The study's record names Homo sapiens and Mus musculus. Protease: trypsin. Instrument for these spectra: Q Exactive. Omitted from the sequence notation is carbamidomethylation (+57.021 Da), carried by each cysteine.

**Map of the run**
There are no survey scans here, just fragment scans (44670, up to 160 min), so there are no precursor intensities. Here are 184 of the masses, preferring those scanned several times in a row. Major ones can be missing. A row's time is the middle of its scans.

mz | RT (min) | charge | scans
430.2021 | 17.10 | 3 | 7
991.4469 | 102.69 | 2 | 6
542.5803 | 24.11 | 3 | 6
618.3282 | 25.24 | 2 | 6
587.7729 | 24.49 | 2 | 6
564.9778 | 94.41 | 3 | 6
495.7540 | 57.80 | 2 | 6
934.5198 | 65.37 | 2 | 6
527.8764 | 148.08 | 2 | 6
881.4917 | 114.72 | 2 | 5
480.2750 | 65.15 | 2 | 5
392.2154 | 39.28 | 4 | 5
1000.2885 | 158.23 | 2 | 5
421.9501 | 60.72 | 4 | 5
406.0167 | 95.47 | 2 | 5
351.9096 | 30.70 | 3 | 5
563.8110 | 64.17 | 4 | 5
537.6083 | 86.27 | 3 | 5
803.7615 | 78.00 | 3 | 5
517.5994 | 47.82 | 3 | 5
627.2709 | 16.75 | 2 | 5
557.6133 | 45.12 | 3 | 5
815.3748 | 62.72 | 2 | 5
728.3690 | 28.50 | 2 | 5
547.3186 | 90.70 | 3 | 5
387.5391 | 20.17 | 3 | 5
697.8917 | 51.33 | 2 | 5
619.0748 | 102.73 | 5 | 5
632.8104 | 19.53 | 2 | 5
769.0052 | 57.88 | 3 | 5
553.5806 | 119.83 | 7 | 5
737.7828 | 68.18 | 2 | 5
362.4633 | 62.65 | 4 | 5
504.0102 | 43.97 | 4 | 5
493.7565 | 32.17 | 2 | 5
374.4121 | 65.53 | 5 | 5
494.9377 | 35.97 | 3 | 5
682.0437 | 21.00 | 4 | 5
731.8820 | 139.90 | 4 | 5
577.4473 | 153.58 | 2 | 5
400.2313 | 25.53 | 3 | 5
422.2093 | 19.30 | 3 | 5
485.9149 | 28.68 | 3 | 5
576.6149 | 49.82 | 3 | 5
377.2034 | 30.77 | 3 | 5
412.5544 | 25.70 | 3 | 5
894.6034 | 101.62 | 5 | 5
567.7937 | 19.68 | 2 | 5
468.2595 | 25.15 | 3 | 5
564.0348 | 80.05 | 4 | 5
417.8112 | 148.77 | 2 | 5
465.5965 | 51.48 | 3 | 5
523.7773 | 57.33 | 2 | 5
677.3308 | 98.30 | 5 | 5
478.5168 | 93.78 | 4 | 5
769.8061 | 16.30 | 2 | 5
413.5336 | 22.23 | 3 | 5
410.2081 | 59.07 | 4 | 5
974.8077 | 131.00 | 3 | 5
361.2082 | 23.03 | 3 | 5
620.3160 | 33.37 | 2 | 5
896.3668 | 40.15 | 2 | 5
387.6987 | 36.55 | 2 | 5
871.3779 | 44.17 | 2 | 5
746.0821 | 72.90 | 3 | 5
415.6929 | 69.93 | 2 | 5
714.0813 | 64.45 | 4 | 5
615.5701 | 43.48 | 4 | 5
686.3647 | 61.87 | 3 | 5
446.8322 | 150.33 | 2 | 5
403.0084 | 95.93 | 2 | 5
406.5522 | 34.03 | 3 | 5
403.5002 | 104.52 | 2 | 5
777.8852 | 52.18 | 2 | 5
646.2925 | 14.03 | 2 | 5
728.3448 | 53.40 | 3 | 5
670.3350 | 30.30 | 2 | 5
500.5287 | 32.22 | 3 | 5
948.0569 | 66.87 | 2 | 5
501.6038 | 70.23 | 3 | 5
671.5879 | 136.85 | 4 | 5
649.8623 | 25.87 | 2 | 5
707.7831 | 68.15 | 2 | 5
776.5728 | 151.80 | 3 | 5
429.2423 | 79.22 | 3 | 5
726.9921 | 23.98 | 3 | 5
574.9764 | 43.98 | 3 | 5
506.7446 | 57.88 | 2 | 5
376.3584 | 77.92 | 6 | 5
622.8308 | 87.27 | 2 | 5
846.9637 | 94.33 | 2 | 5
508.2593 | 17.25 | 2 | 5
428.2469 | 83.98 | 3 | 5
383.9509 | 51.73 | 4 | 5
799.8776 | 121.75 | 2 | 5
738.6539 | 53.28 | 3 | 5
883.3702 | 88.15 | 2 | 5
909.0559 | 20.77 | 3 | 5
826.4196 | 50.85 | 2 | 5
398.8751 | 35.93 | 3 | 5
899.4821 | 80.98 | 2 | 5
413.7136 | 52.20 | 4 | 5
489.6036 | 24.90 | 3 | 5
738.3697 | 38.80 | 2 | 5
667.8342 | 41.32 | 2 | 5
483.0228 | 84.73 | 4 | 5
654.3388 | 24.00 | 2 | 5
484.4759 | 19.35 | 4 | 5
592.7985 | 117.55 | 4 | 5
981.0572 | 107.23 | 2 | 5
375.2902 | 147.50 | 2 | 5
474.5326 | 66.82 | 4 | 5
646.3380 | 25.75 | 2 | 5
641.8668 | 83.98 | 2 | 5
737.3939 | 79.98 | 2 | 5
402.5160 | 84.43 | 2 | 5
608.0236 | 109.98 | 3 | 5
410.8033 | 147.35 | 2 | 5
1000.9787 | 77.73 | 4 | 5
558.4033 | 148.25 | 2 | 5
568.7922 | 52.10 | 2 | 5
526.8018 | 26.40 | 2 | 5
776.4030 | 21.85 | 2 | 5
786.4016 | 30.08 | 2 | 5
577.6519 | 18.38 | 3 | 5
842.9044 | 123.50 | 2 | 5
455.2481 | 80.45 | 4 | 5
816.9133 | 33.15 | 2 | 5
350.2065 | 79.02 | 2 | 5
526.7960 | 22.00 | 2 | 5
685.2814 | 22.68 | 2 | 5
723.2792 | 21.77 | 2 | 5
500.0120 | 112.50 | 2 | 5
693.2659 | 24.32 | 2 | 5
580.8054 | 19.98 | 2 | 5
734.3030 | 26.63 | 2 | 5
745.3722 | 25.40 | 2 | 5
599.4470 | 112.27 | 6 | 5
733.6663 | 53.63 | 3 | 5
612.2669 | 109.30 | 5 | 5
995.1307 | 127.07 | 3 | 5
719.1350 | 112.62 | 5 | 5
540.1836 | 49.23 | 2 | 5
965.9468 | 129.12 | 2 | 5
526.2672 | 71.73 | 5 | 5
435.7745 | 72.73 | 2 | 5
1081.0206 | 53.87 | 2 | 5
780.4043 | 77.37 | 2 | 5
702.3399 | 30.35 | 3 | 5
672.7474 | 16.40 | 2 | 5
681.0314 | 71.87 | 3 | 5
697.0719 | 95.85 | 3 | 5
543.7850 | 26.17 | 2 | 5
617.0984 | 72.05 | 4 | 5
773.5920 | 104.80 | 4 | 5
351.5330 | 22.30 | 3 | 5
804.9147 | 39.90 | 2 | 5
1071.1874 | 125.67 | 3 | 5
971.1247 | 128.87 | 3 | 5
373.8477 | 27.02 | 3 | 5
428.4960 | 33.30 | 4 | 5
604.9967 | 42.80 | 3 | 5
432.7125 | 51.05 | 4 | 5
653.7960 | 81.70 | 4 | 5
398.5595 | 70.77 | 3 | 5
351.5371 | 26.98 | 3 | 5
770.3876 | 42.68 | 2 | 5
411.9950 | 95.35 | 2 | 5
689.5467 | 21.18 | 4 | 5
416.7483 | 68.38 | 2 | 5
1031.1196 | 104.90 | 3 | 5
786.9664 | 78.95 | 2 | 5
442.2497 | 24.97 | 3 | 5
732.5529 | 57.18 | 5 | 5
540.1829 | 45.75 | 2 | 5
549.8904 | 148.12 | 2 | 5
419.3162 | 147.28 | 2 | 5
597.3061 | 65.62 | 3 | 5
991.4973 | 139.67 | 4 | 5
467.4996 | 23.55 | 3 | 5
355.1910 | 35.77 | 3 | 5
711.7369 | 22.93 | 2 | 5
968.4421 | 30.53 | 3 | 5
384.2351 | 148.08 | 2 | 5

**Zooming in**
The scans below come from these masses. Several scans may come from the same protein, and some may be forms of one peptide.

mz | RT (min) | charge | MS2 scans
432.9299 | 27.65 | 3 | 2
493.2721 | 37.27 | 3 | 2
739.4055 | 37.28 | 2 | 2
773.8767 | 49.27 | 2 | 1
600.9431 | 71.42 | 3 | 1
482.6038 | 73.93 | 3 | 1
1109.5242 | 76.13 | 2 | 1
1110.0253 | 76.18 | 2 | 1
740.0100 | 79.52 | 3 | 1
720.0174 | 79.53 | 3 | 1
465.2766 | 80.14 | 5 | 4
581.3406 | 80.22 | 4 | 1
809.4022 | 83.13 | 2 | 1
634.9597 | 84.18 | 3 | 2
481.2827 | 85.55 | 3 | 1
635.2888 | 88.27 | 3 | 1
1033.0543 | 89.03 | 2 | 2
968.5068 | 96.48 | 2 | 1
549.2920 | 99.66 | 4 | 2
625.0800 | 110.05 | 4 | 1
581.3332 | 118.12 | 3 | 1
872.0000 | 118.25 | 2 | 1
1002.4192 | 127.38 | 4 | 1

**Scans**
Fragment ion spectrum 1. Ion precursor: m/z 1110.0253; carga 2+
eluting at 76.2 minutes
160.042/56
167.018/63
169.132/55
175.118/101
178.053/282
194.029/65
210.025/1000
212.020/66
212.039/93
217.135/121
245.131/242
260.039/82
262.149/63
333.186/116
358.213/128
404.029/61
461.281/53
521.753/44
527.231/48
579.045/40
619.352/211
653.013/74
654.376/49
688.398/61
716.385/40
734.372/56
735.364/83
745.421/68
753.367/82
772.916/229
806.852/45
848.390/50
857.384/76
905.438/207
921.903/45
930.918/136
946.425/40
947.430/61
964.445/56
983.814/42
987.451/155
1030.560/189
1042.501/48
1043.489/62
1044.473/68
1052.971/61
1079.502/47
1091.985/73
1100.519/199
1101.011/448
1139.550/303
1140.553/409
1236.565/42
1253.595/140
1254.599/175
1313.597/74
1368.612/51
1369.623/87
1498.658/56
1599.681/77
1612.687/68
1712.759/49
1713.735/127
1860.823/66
Likeliest peptide: IMLFTN[Deamidated]EDNPHGNDSAKASR picked at isotope +1 [80%]; alternatively IMLFTNEDN[Deamidated]PHGNDSAKASR picked at isotope +1 [10%]
Interpreted peaks (best match): 175.118: y1, 262.149: y2, 333.186: y3, 461.281: y4, 619.352: y6, 734.372: y7, 905.438: y9, 1042.501: y10, 521.753: y10(2+), 1139.550: y11, 1253.595: y12, 1368.612: y13, 1612.687: y15, 806.852: y15(2+), 1713.735: y16, 857.384: y16(2+), 1860.823: y17, 930.918: y17(2+), 987.451: y18(2+), 1052.971: y19(2+), 245.131: b2, 358.213: b3, 1313.597: b11, 1599.681: b14, 1236.565: y12-NH3, 921.903: y17-H2O(2+), 1044.473: y19-NH3(2+), 947.430: b8-H2O, 217.135: a2, 1100.519: p-H2O(2+), 1101.011: p-NH3(2+), 1140.553: y11 isotope, 1254.599: y12 isotope, 1369.623: y13 isotope

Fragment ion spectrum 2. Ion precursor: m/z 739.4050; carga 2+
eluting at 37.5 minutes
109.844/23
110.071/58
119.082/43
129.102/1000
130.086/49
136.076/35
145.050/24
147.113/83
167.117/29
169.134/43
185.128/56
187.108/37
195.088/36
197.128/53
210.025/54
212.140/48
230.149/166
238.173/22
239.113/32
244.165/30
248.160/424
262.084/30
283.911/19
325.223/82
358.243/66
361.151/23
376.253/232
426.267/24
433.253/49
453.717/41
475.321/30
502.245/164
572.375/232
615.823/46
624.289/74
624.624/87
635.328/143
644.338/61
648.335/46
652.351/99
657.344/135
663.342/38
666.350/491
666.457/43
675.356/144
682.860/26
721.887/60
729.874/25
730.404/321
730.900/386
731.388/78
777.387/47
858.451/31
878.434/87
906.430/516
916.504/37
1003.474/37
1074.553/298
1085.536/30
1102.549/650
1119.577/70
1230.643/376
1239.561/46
Likeliest peptide: LYRETNEPVKTK [99%]
Interpreted peaks: 147.113: y1, 248.160: y2, 376.253: y3, 475.321: y4, 572.375: y5, 916.504: y8, 682.860: y11(2+), 433.253: b3, 663.342: b5, 777.387: b6, 906.430: b7, 453.717: b7(2+), 1003.474: b8, 502.245: b8(2+), 1102.549: b9, 1230.643: b10, 615.823: b10(2+), 666.350: b11(2+), 129.102: y1-H2O, 130.086: y1-NH3, 230.149: y2-H2O, 358.243: y3-H2O, 1085.536: b9-NH3, 657.344: b11-H2O(2+), 878.434: a7, 1074.553: a9, 730.404: p-H2O(2+), 169.134: PV-CO internal, 197.128: PV internal, 325.223: PVK internal, 426.267: PVKT internal, 136.076: imm. Y, 730.900: p-H2O(2+) isotope

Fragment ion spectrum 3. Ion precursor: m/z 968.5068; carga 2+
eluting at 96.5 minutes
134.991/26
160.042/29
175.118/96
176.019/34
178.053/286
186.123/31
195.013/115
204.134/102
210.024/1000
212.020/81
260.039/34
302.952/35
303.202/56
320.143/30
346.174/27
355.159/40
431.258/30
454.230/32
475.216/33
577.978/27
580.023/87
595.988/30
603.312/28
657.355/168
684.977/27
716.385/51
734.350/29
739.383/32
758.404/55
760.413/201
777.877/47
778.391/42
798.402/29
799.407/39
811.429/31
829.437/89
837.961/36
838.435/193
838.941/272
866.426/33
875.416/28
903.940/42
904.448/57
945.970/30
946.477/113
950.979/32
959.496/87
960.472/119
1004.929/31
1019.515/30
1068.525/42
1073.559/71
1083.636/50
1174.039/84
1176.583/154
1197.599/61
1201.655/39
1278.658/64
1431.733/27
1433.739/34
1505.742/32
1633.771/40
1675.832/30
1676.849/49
Likeliest peptide: KMPFTEKIMATPEQVGK picked at isotope +1 [99%]
Interpreted peaks: 204.134: y2, 303.202: y3, 431.258: y4, 657.355: y6, 758.404: y7, 829.437: y8, 960.472: y9, 1073.559: y10, 1201.655: y11, 1431.733: y13, 716.385: y13(2+), 838.435: y15(2+), 734.350: b6, 1278.658: b11, 186.123: y2-H2O, 811.429: y8-H2O, 959.496: p-NH3(2+), 346.174: PFT internal, 355.159: PEQ internal, 454.230: PEQV internal, 475.216: PFTE internal, 603.312: PFTEK internal, 838.941: y15(2+) isotope

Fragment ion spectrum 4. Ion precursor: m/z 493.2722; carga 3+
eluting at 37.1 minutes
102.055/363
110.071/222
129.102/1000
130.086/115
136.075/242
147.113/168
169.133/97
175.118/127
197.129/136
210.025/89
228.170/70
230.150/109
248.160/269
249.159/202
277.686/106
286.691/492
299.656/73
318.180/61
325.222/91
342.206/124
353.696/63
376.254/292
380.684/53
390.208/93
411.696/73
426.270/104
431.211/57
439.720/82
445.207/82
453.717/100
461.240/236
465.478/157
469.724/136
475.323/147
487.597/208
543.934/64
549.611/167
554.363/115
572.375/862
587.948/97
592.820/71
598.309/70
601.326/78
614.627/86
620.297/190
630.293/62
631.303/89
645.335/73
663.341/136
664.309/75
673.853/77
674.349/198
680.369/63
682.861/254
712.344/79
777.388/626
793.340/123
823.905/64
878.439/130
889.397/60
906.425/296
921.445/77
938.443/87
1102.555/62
The same neutral mass as scan 2, at another charge and at about the same time. The peaks in common include scan 2's b7(2+), b9, y1, y2, y3, y4, y5 and y11(2+).
Likeliest peptide: LYRETNEPVKTK [99%]
Interpreted peaks: 147.113: y1, 248.160: y2, 376.254: y3, 475.323: y4, 572.375: y5, 286.691: y5(2+), 601.326: y10(2+), 682.861: y11(2+), 663.341: b5, 777.388: b6, 906.425: b7, 453.717: b7(2+), 1102.555: b9, 129.102: y1-H2O, 130.086: y1-NH3, 230.150: y2-H2O, 554.363: y5-H2O, 277.686: y5-H2O(2+), 342.206: y6-H2O(2+), 592.820: y10-NH3(2+), 673.853: y11-H2O(2+), 674.349: y11-NH3(2+), 645.335: b5-H2O, 380.684: b6-NH3(2+), 889.397: b7-NH3, 445.207: b7-NH3(2+), 249.159: a2, 878.439: a7, 487.597: p-NH3(3+), 169.133: PV-CO internal, 197.129: PV internal, 228.170: VK internal, 325.222: PVK internal, 426.270: PVKT internal, 102.055: imm. E, 136.075: imm. Y

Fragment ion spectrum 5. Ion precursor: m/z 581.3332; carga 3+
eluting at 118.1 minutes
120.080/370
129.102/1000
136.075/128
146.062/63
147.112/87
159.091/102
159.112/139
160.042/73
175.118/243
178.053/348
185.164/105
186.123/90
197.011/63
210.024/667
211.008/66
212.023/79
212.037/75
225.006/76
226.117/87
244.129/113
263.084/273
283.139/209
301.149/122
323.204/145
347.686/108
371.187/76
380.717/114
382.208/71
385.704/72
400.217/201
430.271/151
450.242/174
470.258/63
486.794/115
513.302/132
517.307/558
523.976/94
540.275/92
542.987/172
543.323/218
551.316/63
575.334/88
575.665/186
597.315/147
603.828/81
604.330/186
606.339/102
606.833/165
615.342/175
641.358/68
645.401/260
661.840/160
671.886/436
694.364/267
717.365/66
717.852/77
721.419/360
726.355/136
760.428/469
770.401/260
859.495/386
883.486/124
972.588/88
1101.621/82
Likeliest peptide: N[Deamidated]GKVIQEIVDKSGVVR [98%]
Interpreted peaks: 175.118: y1, 430.271: y4, 517.307: y5, 645.401: y6, 323.204: y6(2+), 760.428: y7, 380.717: y7(2+), 859.495: y8, 972.588: y9, 486.794: y9(2+), 1101.621: y10, 551.316: y10(2+), 615.342: y11(2+), 671.886: y12(2+), 721.419: y13(2+), 523.976: y14(3+), 542.987: y15(3+), 301.149: b3, 400.217: b4, 513.302: b5, 641.358: b6, 770.401: b7, 385.704: b7(2+), 883.486: b8, 606.339: y11-H2O(2+), 606.833: y11-NH3(2+), 283.139: b3-H2O, 382.208: b4-H2O, 604.330: b11-H2O(2+), 186.123: GK internal, 244.129: DK internal, 470.258: VIQE internal, 543.323: y15(3+) isotope

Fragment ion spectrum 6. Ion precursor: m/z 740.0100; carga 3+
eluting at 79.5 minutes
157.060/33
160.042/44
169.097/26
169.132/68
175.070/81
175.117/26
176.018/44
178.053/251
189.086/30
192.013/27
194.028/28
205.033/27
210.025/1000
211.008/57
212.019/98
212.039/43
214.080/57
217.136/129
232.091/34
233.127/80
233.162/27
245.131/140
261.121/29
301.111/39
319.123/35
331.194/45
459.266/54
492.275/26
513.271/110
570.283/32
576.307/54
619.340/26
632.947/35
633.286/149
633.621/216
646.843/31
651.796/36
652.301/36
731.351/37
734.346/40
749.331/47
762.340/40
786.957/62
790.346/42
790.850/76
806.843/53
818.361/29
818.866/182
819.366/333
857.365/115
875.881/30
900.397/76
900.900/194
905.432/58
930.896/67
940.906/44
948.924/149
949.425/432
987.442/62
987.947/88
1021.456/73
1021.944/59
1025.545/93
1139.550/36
Likeliest peptide: IMLFTN[Deamidated]EDNPHGNDSAKASR [85%]; alternatively another sequence or form [15%]
Interpreted peaks: 175.117: y1, 619.340: y6, 905.432: y9, 1139.550: y11, 570.283: y11(2+), 749.331: y14(2+), 806.843: y15(2+), 857.365: y16(2+), 930.896: y17(2+), 987.442: y18(2+), 245.131: b2, 217.136: a2, 734.346: p-NH3(3+), 987.947: y18(2+) isotope

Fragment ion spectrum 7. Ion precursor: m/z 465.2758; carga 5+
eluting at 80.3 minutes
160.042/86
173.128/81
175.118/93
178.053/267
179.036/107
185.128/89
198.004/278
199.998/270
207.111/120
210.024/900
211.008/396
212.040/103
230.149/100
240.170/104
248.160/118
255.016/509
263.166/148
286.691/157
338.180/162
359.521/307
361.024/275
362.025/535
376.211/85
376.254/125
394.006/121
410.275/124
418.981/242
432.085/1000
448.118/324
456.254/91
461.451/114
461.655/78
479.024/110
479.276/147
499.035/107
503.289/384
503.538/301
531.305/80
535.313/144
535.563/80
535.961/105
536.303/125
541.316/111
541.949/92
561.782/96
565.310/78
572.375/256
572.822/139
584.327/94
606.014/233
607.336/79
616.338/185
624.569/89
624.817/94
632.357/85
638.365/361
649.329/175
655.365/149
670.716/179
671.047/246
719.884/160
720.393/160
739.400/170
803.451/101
Compared with scan 2, the neutral mass is about 844.55 Da heavier. Recurring here: scan 2's y2, y3 and y5.
Likeliest peptide: ALKPPPIKLYRETNEPVKTK [99%]
Interpreted peaks: 248.160: y2, 376.254: y3, 572.375: y5, 286.691: y5(2+), 739.400: y12(2+), 803.451: y13(2+), 606.014: y15(3+), 638.365: y16(3+), 670.716: y17(3+), 185.128: b2, 410.275: b4, 541.316: b14(3+), 584.327: b15(3+), 230.149: y2-H2O, 671.047: y17(3+) isotope

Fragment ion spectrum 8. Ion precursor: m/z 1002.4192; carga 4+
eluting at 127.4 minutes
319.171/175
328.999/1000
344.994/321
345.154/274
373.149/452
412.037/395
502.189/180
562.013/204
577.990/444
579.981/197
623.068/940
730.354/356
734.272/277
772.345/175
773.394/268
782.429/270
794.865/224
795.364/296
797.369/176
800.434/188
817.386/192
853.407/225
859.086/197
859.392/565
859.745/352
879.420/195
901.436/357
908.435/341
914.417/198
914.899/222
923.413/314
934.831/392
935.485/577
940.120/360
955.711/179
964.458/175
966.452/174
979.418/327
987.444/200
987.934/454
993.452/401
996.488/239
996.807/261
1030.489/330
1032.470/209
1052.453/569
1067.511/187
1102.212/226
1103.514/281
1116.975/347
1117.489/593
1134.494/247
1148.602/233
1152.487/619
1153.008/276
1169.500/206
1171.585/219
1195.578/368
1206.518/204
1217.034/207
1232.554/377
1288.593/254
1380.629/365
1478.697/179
Likeliest peptide: [Acetyl]-SGWESYYKTEGDEEAEEEQEENLEASGDYKYSGR [35%]; alternatively another sequence or form [65%]
Interpreted peaks: 319.171: y3, 773.394: y6, 1032.470: y9, 1103.514: y10, 1232.554: y11, 730.354: y13(2+), 794.865: y14(2+), 859.392: y15(2+), 923.413: y16(2+), 987.934: y17(2+), 1052.453: y18(2+), 1116.975: y19(2+), 1152.487: y20(2+), 1217.034: y21(2+), 373.149: b3, 502.189: b4, 914.417: y16-H2O(2+), 914.899: y16-NH3(2+), 979.418: y17-NH3(2+), 734.272: b6-H2O, 345.154: a3, 795.364: y14(2+) isotope

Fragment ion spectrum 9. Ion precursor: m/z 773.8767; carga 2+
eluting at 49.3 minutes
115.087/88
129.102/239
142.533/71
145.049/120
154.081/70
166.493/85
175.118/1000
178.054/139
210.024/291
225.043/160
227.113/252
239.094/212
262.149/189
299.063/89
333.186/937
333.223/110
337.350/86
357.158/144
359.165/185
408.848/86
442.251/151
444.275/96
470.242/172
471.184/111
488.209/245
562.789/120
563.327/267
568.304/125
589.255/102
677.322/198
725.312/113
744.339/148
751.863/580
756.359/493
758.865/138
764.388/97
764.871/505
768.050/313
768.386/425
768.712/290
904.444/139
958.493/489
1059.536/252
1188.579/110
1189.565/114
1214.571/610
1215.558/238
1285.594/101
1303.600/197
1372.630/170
Likeliest peptide: SRDETPALAGTDASR [99%]
Interpreted peaks: 175.118: y1, 262.149: y2, 333.186: y3, 677.322: y7, 958.493: y10, 1059.536: y11, 1188.579: y12, 1303.600: y13, 359.165: b3, 488.209: b4, 589.255: b5, 1214.571: b12, 1285.594: b13, 1372.630: b14, 227.113: b2-NH3, 471.184: b4-NH3, 764.871: p-H2O(2+)

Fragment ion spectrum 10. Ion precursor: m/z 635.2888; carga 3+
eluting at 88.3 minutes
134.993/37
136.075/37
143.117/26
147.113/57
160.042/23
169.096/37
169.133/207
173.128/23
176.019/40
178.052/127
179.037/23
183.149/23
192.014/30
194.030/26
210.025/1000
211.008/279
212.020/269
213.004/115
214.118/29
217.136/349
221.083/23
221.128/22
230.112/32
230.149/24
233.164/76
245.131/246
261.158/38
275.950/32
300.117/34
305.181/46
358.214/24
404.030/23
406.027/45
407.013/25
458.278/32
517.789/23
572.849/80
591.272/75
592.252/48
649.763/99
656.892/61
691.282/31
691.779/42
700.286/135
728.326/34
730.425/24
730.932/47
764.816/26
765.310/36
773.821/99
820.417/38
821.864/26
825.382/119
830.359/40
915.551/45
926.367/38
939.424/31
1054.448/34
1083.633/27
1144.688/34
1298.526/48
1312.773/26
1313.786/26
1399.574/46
Compared with scan 6, this peptide measures about 314.16 Da lighter. The peaks in common include that scan's b2. Shifted by that mass, divided by the ion's charge: scan 6's y6 to 305.181 (y3 here), y9 to 591.272 (y6 here), y11 to 825.382 (y8 here), y14(2+) to 592.252 (y11(2+) here), y15(2+) to 649.763 (y12(2+) here).
Likeliest peptide: IMLFTN[Deamidated]EDNPHGNDSAK [99%]
Interpreted peaks: 147.113: y1, 305.181: y3, 591.272: y6, 728.326: y7, 825.382: y8, 939.424: y9, 1054.448: y10, 592.252: y11(2+), 1298.526: y12, 649.763: y12(2+), 1399.574: y13, 700.286: y13(2+), 773.821: y14(2+), 830.359: y15(2+), 245.131: b2, 358.214: b3, 691.282: y13-H2O(2+), 691.779: y13-NH3(2+), 764.816: y14-H2O(2+), 765.310: y14-NH3(2+), 217.136: a2

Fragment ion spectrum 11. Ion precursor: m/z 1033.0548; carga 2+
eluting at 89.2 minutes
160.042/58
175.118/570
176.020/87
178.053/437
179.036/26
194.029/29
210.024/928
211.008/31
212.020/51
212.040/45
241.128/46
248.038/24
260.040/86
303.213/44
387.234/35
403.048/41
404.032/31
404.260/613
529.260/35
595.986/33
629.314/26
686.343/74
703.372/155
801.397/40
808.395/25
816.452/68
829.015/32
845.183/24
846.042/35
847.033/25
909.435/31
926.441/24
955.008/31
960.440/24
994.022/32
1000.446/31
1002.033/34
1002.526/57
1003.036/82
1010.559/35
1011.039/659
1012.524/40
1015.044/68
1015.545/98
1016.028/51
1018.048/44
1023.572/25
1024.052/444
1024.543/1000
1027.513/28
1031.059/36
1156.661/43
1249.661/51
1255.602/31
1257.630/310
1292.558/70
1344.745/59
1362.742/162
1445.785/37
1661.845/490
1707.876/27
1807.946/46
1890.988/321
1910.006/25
Likeliest peptide: TRTFNTSTGGLLLPSDTKR [99%]
Interpreted peaks: 175.118: y1, 303.213: y2, 404.260: y3, 703.372: y6, 816.452: y7, 1156.661: y11, 1344.745: y13, 1445.785: y14, 1807.946: y17, 808.395: b7, 909.435: b8, 1249.661: b12, 1362.742: b13, 1661.845: b16, 1890.988: b18, 387.234: y3-NH3, 686.343: y6-NH3, 241.128: b2-NH3, 1024.052: p-H2O(2+), 1024.543: p-NH3(2+), 529.260: PSDTK internal

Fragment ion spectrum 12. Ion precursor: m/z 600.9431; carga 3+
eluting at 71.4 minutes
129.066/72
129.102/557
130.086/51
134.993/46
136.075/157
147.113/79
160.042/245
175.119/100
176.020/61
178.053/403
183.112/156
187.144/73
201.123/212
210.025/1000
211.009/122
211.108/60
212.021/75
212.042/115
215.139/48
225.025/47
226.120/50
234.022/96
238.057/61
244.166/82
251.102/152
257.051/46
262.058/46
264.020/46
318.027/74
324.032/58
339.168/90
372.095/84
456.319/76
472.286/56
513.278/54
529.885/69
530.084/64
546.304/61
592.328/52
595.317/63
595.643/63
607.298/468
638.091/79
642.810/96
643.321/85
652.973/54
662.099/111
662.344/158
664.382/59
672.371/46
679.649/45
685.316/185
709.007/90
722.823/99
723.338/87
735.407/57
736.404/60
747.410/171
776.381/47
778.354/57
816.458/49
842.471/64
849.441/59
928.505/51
Likeliest peptide: EVQCASYNNKPFMGR [90%]
Interpreted peaks: 175.119: y1, 607.298: y5, 735.407: y6, 849.441: y7, 642.810: y11(2+), 722.823: y12(2+), 778.354: y13-NH3(2+), 211.108: b2-H2O, 339.168: b3-H2O, 201.123: a2, 136.075: imm. Y

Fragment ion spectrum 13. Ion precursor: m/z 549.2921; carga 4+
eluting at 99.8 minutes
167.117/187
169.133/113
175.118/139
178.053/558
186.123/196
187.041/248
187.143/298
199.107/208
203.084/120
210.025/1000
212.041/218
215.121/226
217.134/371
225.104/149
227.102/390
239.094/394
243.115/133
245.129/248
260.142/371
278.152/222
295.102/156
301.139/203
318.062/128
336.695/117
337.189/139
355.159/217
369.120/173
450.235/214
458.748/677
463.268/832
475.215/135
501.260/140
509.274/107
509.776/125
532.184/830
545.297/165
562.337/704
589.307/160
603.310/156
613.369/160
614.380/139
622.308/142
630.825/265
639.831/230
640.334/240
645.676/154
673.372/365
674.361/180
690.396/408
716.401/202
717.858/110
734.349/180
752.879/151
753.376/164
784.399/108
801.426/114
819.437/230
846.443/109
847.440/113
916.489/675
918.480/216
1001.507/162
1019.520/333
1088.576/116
Likeliest peptide: KMPFTEKIMATPEQVGKMK [98%]
Interpreted peaks: 278.152: y2, 463.268: y4, 562.337: y5, 690.396: y6, 819.437: y7, 916.489: y8, 458.748: y8(2+), 509.274: y9(2+), 1088.576: y10, 645.676: y17(3+), 260.142: b2, 734.349: b6, 589.307: b10(2+), 639.831: b11(2+), 752.879: b13(2+), 673.372: y6-NH3, 337.189: y6-NH3(2+), 801.426: y7-H2O, 450.235: y8-NH3(2+), 243.115: b2-NH3, 630.825: b11-H2O(2+), 355.159: PEQ internal, 475.215: PFTE internal, 603.310: PFTEK internal, 716.401: PFTEKI internal, 509.776: y9(2+) isotope, 640.334: b11(2+) isotope, 753.376: b13(2+) isotope

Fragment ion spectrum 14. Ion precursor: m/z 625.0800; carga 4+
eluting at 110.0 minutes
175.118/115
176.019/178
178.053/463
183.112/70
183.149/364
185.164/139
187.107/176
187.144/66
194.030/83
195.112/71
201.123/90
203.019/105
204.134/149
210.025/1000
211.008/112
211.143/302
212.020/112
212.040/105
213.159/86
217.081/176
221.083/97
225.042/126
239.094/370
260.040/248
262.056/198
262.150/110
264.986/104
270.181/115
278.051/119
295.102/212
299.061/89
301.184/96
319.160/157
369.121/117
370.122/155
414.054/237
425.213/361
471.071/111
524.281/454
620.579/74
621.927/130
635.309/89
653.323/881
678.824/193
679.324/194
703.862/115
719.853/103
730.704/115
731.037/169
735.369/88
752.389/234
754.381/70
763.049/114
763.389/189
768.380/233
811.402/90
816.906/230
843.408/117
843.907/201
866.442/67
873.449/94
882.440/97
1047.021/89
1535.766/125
Likeliest peptide: LPPPPDIKKEISEGDEVEVYSR [90%]
Interpreted peaks: 175.118: y1, 262.150: y2, 425.213: y3, 524.281: y4, 653.323: y5, 752.389: y6, 1047.021: y18(2+), 730.704: y19(3+), 763.049: y20(3+), 211.143: b2, 873.449: b16(2+), 635.309: y5-H2O, 735.369: y6-NH3, 183.149: a2, 731.037: y19(3+) isotope, 763.389: y20(3+) isotope

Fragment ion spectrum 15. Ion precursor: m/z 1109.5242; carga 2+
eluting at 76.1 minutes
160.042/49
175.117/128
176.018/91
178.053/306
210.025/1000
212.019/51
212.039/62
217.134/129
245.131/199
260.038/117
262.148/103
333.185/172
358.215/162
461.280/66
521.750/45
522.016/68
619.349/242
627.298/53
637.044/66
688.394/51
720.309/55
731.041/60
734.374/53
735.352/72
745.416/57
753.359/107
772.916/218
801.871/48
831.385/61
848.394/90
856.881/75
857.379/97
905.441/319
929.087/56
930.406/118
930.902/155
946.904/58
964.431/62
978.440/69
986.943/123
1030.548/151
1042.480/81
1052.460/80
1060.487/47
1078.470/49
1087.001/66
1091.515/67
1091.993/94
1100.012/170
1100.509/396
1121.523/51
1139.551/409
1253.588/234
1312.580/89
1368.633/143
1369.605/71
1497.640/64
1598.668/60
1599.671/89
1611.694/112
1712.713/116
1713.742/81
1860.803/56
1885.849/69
Likeliest peptide: IMLFTNEDNPHGNDSAKASR picked at isotope +1 [99%]
Interpreted peaks: 175.117: y1, 262.148: y2, 333.185: y3, 461.280: y4, 619.349: y6, 734.374: y7, 905.441: y9, 1042.480: y10, 521.750: y10(2+), 1139.551: y11, 1253.588: y12, 627.298: y12(2+), 1368.633: y13, 1497.640: y14, 1611.694: y15, 1712.713: y16, 856.881: y16(2+), 930.406: y17(2+), 986.943: y18(2+), 1052.460: y19(2+), 245.131: b2, 358.215: b3, 964.431: b8, 1078.470: b9, 1312.580: b11, 1369.605: b12, 1598.668: b14, 978.440: b18(2+), 831.385: y8-NH3, 1121.523: y11-H2O, 1060.487: b9-H2O, 217.134: a2, 1100.012: p-H2O(2+), 1100.509: p-NH3(2+), 857.379: y16(2+) isotope, 930.902: y17(2+) isotope, 1599.671: b14 isotope

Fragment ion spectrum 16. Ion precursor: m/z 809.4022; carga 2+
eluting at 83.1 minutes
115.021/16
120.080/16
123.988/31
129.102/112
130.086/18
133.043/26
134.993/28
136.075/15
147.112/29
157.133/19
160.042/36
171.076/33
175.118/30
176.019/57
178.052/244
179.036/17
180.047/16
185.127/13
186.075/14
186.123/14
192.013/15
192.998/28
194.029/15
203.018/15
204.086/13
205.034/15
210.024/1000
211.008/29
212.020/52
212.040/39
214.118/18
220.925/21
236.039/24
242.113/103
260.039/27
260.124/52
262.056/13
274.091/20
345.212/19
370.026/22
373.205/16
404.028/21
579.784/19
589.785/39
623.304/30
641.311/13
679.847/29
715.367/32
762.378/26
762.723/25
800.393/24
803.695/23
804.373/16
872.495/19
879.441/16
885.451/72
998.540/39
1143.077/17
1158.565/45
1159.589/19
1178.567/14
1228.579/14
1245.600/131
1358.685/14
Likeliest peptide: STAISCIGAYRQYK [90%]
Interpreted peaks: 147.112: y1, 885.451: y7, 998.540: y8, 1158.565: y9, 579.784: y9(2+), 1245.600: y10, 623.304: y10(2+), 1358.685: y11, 679.847: y11(2+), 715.367: y12(2+), 260.124: b3, 373.205: b4, 129.102: y1-H2O, 130.086: y1-NH3, 1228.579: y10-NH3, 171.076: b2-H2O, 242.113: b3-H2O, 345.212: a4, 800.393: p-H2O(2+), 133.043: imm. C(cam), 136.075: imm. Y

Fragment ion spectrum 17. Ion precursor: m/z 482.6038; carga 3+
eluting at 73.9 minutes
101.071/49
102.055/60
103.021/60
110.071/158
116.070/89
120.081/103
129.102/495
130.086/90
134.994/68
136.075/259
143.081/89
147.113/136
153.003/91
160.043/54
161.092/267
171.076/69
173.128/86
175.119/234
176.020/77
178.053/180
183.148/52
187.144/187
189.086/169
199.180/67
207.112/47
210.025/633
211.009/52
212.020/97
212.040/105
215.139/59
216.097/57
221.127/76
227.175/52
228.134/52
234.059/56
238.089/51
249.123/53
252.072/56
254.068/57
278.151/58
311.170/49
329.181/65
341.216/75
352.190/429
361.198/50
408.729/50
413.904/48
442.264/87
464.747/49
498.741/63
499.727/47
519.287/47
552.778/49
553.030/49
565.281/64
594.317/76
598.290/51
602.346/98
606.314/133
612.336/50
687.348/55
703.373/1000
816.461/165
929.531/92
Compared with scan 11, this peptide measures about 619.31 Da lighter. Shared peaks include that scan's y1, y6 and y7. Shifted by that mass: scan 11's b7 to 189.086 (b2 here).
Likeliest peptide: TSTGGLLLPSDTKR [99%]
Interpreted peaks: 175.119: y1, 519.287: y4, 606.314: y5, 703.373: y6, 352.190: y6(2+), 816.461: y7, 408.729: y7(2+), 929.531: y8, 189.086: b2, 171.076: b2-H2O, 612.336: b7-H2O, 161.092: a2, 216.097: TGG internal, 228.134: GGL internal, 329.181: TGGL internal, 341.216: GGLL internal

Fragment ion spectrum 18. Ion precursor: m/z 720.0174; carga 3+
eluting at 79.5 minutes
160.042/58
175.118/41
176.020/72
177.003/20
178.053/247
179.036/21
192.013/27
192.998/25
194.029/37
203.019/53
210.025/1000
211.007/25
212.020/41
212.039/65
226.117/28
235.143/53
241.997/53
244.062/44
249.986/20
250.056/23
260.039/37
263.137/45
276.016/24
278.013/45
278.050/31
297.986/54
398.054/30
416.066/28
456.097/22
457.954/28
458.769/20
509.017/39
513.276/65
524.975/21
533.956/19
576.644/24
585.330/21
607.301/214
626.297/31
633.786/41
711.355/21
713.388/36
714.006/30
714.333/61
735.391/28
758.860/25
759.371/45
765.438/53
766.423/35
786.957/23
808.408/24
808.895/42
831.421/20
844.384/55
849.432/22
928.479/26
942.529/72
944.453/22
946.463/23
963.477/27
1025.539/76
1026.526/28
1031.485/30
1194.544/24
Likeliest peptide: SIREVQCASYNNKPFMGR picked at isotope +1 [90%]
Interpreted peaks: 175.118: y1, 607.301: y5, 735.391: y6, 849.432: y7, 963.477: y8, 585.330: b5, 713.388: b6, 944.453: b8, 1031.485: b9, 1194.544: b10, 714.006: p-NH3(3+)

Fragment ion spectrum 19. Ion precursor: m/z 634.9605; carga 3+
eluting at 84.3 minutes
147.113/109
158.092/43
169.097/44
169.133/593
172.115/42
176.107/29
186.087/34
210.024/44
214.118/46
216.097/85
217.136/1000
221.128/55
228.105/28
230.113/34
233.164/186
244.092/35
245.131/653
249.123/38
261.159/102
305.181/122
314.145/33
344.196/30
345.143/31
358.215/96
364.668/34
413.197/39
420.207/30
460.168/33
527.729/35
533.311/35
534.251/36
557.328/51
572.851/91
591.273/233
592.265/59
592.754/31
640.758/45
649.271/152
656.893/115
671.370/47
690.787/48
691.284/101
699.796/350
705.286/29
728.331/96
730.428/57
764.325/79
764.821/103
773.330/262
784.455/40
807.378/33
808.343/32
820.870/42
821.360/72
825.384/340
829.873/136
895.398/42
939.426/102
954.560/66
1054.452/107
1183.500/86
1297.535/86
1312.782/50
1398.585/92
Against scan 10, the neutral mass is about 0.98 Da lighter. Shared peaks include that scan's b3, y1, y3, y6, y7, y8, y9 and y10. Moved by the same mass, divided by the ion's charge: that scan's y12 to 1297.535, y12(2+) to 649.271, y13 to 1398.585, y13(2+) to 699.796, y14(2+) to 773.330.
Likeliest peptide: IMLFTNEDNPHGNDSAK [99%]
Interpreted peaks: 147.113: y1, 305.181: y3, 420.207: y4, 534.251: y5, 591.273: y6, 728.331: y7, 364.668: y7(2+), 825.384: y8, 413.197: y8(2+), 939.426: y9, 1054.452: y10, 527.729: y10(2+), 1183.500: y11, 1297.535: y12, 649.271: y12(2+), 1398.585: y13, 699.796: y13(2+), 773.330: y14(2+), 829.873: y15(2+), 895.398: y16(2+), 245.131: b2, 358.215: b3, 807.378: y8-H2O, 640.758: y12-NH3(2+), 690.787: y13-H2O(2+), 691.284: y13-NH3(2+), 764.325: y14-H2O(2+), 764.821: y14-NH3(2+), 820.870: y15-H2O(2+), 821.360: y15-NH3(2+), 217.136: a2, 216.097: TN internal, 221.128: FT-CO internal, 233.164: LF-CO internal, 244.092: NE internal, 249.123: FT internal, 261.159: LF internal, 460.168: TNED internal

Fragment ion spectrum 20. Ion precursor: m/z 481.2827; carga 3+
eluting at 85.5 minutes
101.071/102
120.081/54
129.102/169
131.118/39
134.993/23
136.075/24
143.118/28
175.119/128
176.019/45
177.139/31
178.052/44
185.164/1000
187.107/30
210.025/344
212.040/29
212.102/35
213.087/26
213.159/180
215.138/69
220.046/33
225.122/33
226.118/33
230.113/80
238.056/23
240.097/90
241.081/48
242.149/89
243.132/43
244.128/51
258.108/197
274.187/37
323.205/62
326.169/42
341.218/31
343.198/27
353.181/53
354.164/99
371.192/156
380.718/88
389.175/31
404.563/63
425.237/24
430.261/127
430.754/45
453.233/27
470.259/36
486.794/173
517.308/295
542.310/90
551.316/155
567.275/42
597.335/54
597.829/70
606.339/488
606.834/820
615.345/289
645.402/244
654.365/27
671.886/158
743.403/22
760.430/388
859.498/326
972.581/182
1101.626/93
Relative to scan 5, this peptide measures about 300.15 Da lighter. Shared peaks include scan 5's y7(2+), y8, y9, y9(2+), y10, y10(2+), y11(2+) and y12(2+). Moved by the same mass: scan 5's b7 to 470.259 (b4 here).
Likeliest peptide: VIQEIVDKSGVVR [99%]
Interpreted peaks: 175.119: y1, 274.187: y2, 517.308: y5, 645.402: y6, 323.205: y6(2+), 760.430: y7, 380.718: y7(2+), 859.498: y8, 972.581: y9, 486.794: y9(2+), 1101.626: y10, 551.316: y10(2+), 615.345: y11(2+), 671.886: y12(2+), 213.159: b2, 341.218: b3, 470.259: b4, 743.403: y7-NH3, 542.310: y10-H2O(2+), 606.339: y11-H2O(2+), 606.834: y11-NH3(2+), 453.233: b4-NH3, 185.164: a2, 215.138: EI-CO internal, 225.122: EI-H2O internal, 230.113: QE-CO internal, 240.097: QE-H2O internal, 242.149: IQ internal, 243.132: EI internal, 244.128: DK internal, 258.108: QE internal, 343.198: VDK internal, 353.181: IQE-H2O internal, 371.192: IQE internal, 101.071: imm. Q

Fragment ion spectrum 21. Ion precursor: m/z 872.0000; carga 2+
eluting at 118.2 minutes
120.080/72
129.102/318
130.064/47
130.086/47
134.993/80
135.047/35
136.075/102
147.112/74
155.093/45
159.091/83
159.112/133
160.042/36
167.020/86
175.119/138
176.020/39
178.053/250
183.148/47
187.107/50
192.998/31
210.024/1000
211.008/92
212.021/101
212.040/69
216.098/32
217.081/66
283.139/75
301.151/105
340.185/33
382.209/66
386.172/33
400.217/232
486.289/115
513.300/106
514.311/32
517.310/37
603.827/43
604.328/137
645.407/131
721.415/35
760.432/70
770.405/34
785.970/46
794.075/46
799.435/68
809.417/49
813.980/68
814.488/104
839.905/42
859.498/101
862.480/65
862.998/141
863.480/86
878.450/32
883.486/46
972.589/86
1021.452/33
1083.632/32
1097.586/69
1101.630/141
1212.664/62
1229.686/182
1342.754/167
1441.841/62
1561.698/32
Likeliest peptide: N[Deamidated]GKVIQEIVDKSGVVR picked at isotope +1 [90%]
Interpreted peaks: 175.119: y1, 517.310: y5, 645.407: y6, 760.432: y7, 859.498: y8, 972.589: y9, 1101.630: y10, 1229.686: y11, 1342.754: y12, 1441.841: y13, 721.415: y13(2+), 813.980: y15(2+), 301.151: b3, 400.217: b4, 513.300: b5, 770.405: b7, 883.486: b8, 1097.586: b10, 1083.632: y10-H2O, 1212.664: y11-NH3, 283.139: b3-H2O, 382.209: b4-H2O, 604.328: b11-H2O(2+), 862.480: p-H2O(2+), 814.488: y15(2+) isotope

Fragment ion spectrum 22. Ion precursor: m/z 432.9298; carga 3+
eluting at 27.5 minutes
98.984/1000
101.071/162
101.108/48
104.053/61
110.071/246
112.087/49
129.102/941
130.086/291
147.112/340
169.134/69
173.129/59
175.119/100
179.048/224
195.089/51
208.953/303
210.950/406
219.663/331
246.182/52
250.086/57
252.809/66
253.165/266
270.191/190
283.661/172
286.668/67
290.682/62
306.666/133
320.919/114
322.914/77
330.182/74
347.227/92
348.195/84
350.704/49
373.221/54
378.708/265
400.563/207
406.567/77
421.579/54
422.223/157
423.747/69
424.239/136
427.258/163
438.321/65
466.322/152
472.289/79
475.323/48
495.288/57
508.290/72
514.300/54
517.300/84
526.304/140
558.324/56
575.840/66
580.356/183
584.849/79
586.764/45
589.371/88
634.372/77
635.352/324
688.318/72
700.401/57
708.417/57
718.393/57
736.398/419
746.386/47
Likeliest peptide: LRPVNQNKTVK [99%]
Interpreted peaks: 147.112: y1, 246.182: y2, 347.227: y3, 475.323: y4, 589.371: y5, 514.300: y9(2+), 270.191: b2, 580.356: b5, 290.682: b5(2+), 708.417: b6, 526.304: b9(2+), 575.840: b10(2+), 129.102: y1-H2O, 130.086: y1-NH3, 700.401: y6-NH3, 350.704: y6-NH3(2+), 253.165: b2-NH3, 175.119: b3-H2O(2+), 517.300: b9-H2O(2+), 427.258: p-NH3(3+), 101.071: imm. Q, 101.108: imm. K, 112.087: imm. R-NH3

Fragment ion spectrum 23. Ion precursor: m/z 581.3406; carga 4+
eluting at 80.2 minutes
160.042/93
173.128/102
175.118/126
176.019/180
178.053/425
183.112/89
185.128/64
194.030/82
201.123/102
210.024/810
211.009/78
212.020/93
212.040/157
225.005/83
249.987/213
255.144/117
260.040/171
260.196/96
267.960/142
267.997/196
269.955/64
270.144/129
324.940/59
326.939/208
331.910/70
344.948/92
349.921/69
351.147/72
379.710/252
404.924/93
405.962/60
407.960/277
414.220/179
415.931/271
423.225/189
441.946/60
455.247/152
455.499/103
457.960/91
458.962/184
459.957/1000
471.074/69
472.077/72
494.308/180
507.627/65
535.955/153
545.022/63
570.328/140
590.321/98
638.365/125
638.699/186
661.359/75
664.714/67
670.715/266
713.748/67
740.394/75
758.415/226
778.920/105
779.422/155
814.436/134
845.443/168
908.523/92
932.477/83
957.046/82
The same neutral mass as scan 7, in a different charge state and at about the same time. The peaks in common include scan 7's b2, y16(3+) and y17(3+).
Likeliest peptide: ALKPPPIKLYRETNEPVKTK [60%]; alternatively another sequence or form [40%]
Interpreted peaks: 908.523: y15(2+), 957.046: y16(2+), 638.365: y16(3+), 670.715: y17(3+), 185.128: b2, 638.699: y16(3+) isotope

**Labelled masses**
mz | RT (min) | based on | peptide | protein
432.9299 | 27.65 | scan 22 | LRPVNQNKTVK | FXR1
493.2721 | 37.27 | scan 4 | LYRETNEPVKTK | XRCC6
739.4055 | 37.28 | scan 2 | LYRETNEPVKTK | XRCC6
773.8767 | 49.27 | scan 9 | SRDETPALAGTDASR | THSD4
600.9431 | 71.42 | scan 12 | EVQCASYNNKPFMGR | THSD4
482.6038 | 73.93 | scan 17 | TSTGGLLLPSDTKR | XRCC6
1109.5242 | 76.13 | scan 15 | IMLFTNEDNPHGNDSAKASR picked at isotope +1 | XRCC6
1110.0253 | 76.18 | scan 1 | IMLFTN[Deamidated]EDNPHGNDSAKASR picked at isotope +1 (uncertain) | XRCC6
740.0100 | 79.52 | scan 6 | IMLFTN[Deamidated]EDNPHGNDSAKASR | XRCC6
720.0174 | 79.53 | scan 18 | SIREVQCASYNNKPFMGR picked at isotope +1 | THSD4
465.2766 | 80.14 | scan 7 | ALKPPPIKLYRETNEPVKTK | XRCC6
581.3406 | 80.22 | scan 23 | ALKPPPIKLYRETNEPVKTK (uncertain) | XRCC6, if the peptide is right
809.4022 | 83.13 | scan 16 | STAISCIGAYRQYK | THSD4
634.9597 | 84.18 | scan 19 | IMLFTNEDNPHGNDSAK | XRCC6
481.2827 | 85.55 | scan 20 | VIQEIVDKSGVVR | FXR1 (or a close relative)
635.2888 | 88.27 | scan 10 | IMLFTN[Deamidated]EDNPHGNDSAK | XRCC6
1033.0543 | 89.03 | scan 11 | TRTFNTSTGGLLLPSDTKR | XRCC6
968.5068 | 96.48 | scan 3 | KMPFTEKIMATPEQVGK picked at isotope +1 | XRCC6
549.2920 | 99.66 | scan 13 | KMPFTEKIMATPEQVGKMK | XRCC6
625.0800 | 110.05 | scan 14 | LPPPPDIKKEISEGDEVEVYSR | FXR1
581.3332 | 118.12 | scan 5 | N[Deamidated]GKVIQEIVDKSGVVR | FXR1 (or a close relative)
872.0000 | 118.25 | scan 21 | N[Deamidated]GKVIQEIVDKSGVVR picked at isotope +1 | FXR1 (or a close relative)
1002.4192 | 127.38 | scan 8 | [Acetyl]-SGWESYYKTEGDEEAEEEQEENLEASGDYKYSGR (only a guess) | XRCC6, if the peptide is right

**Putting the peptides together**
- Scans 1, 2, 3, 4, 6, 7, 10, 11, 13, 15, 17 and 19: 8 peptides of X-ray repair cross-complementing protein 6 (XRCC6, P12956). These scans cover residues 166-185, 280-318 and 445-463 of its 609 residues. Scans 8 and 23 may belong here too.
- Scans 5, 14, 20, 21 and 22: 4 peptides of RNA-binding protein FXR1 (FXR1, P51114). These scans cover residues 49-70, 112-122 and 300-315 of its 621 residues. 2 of the peptides could also come from a close relative.
- Scans 9, 12, 16 and 18: 4 peptides of Thrombospondin type-1 domain-containing protein 4 (THSD4, Q6ZMP0). These scans cover residues 117-131, 286-299 and 312-329 of its 1018 residues.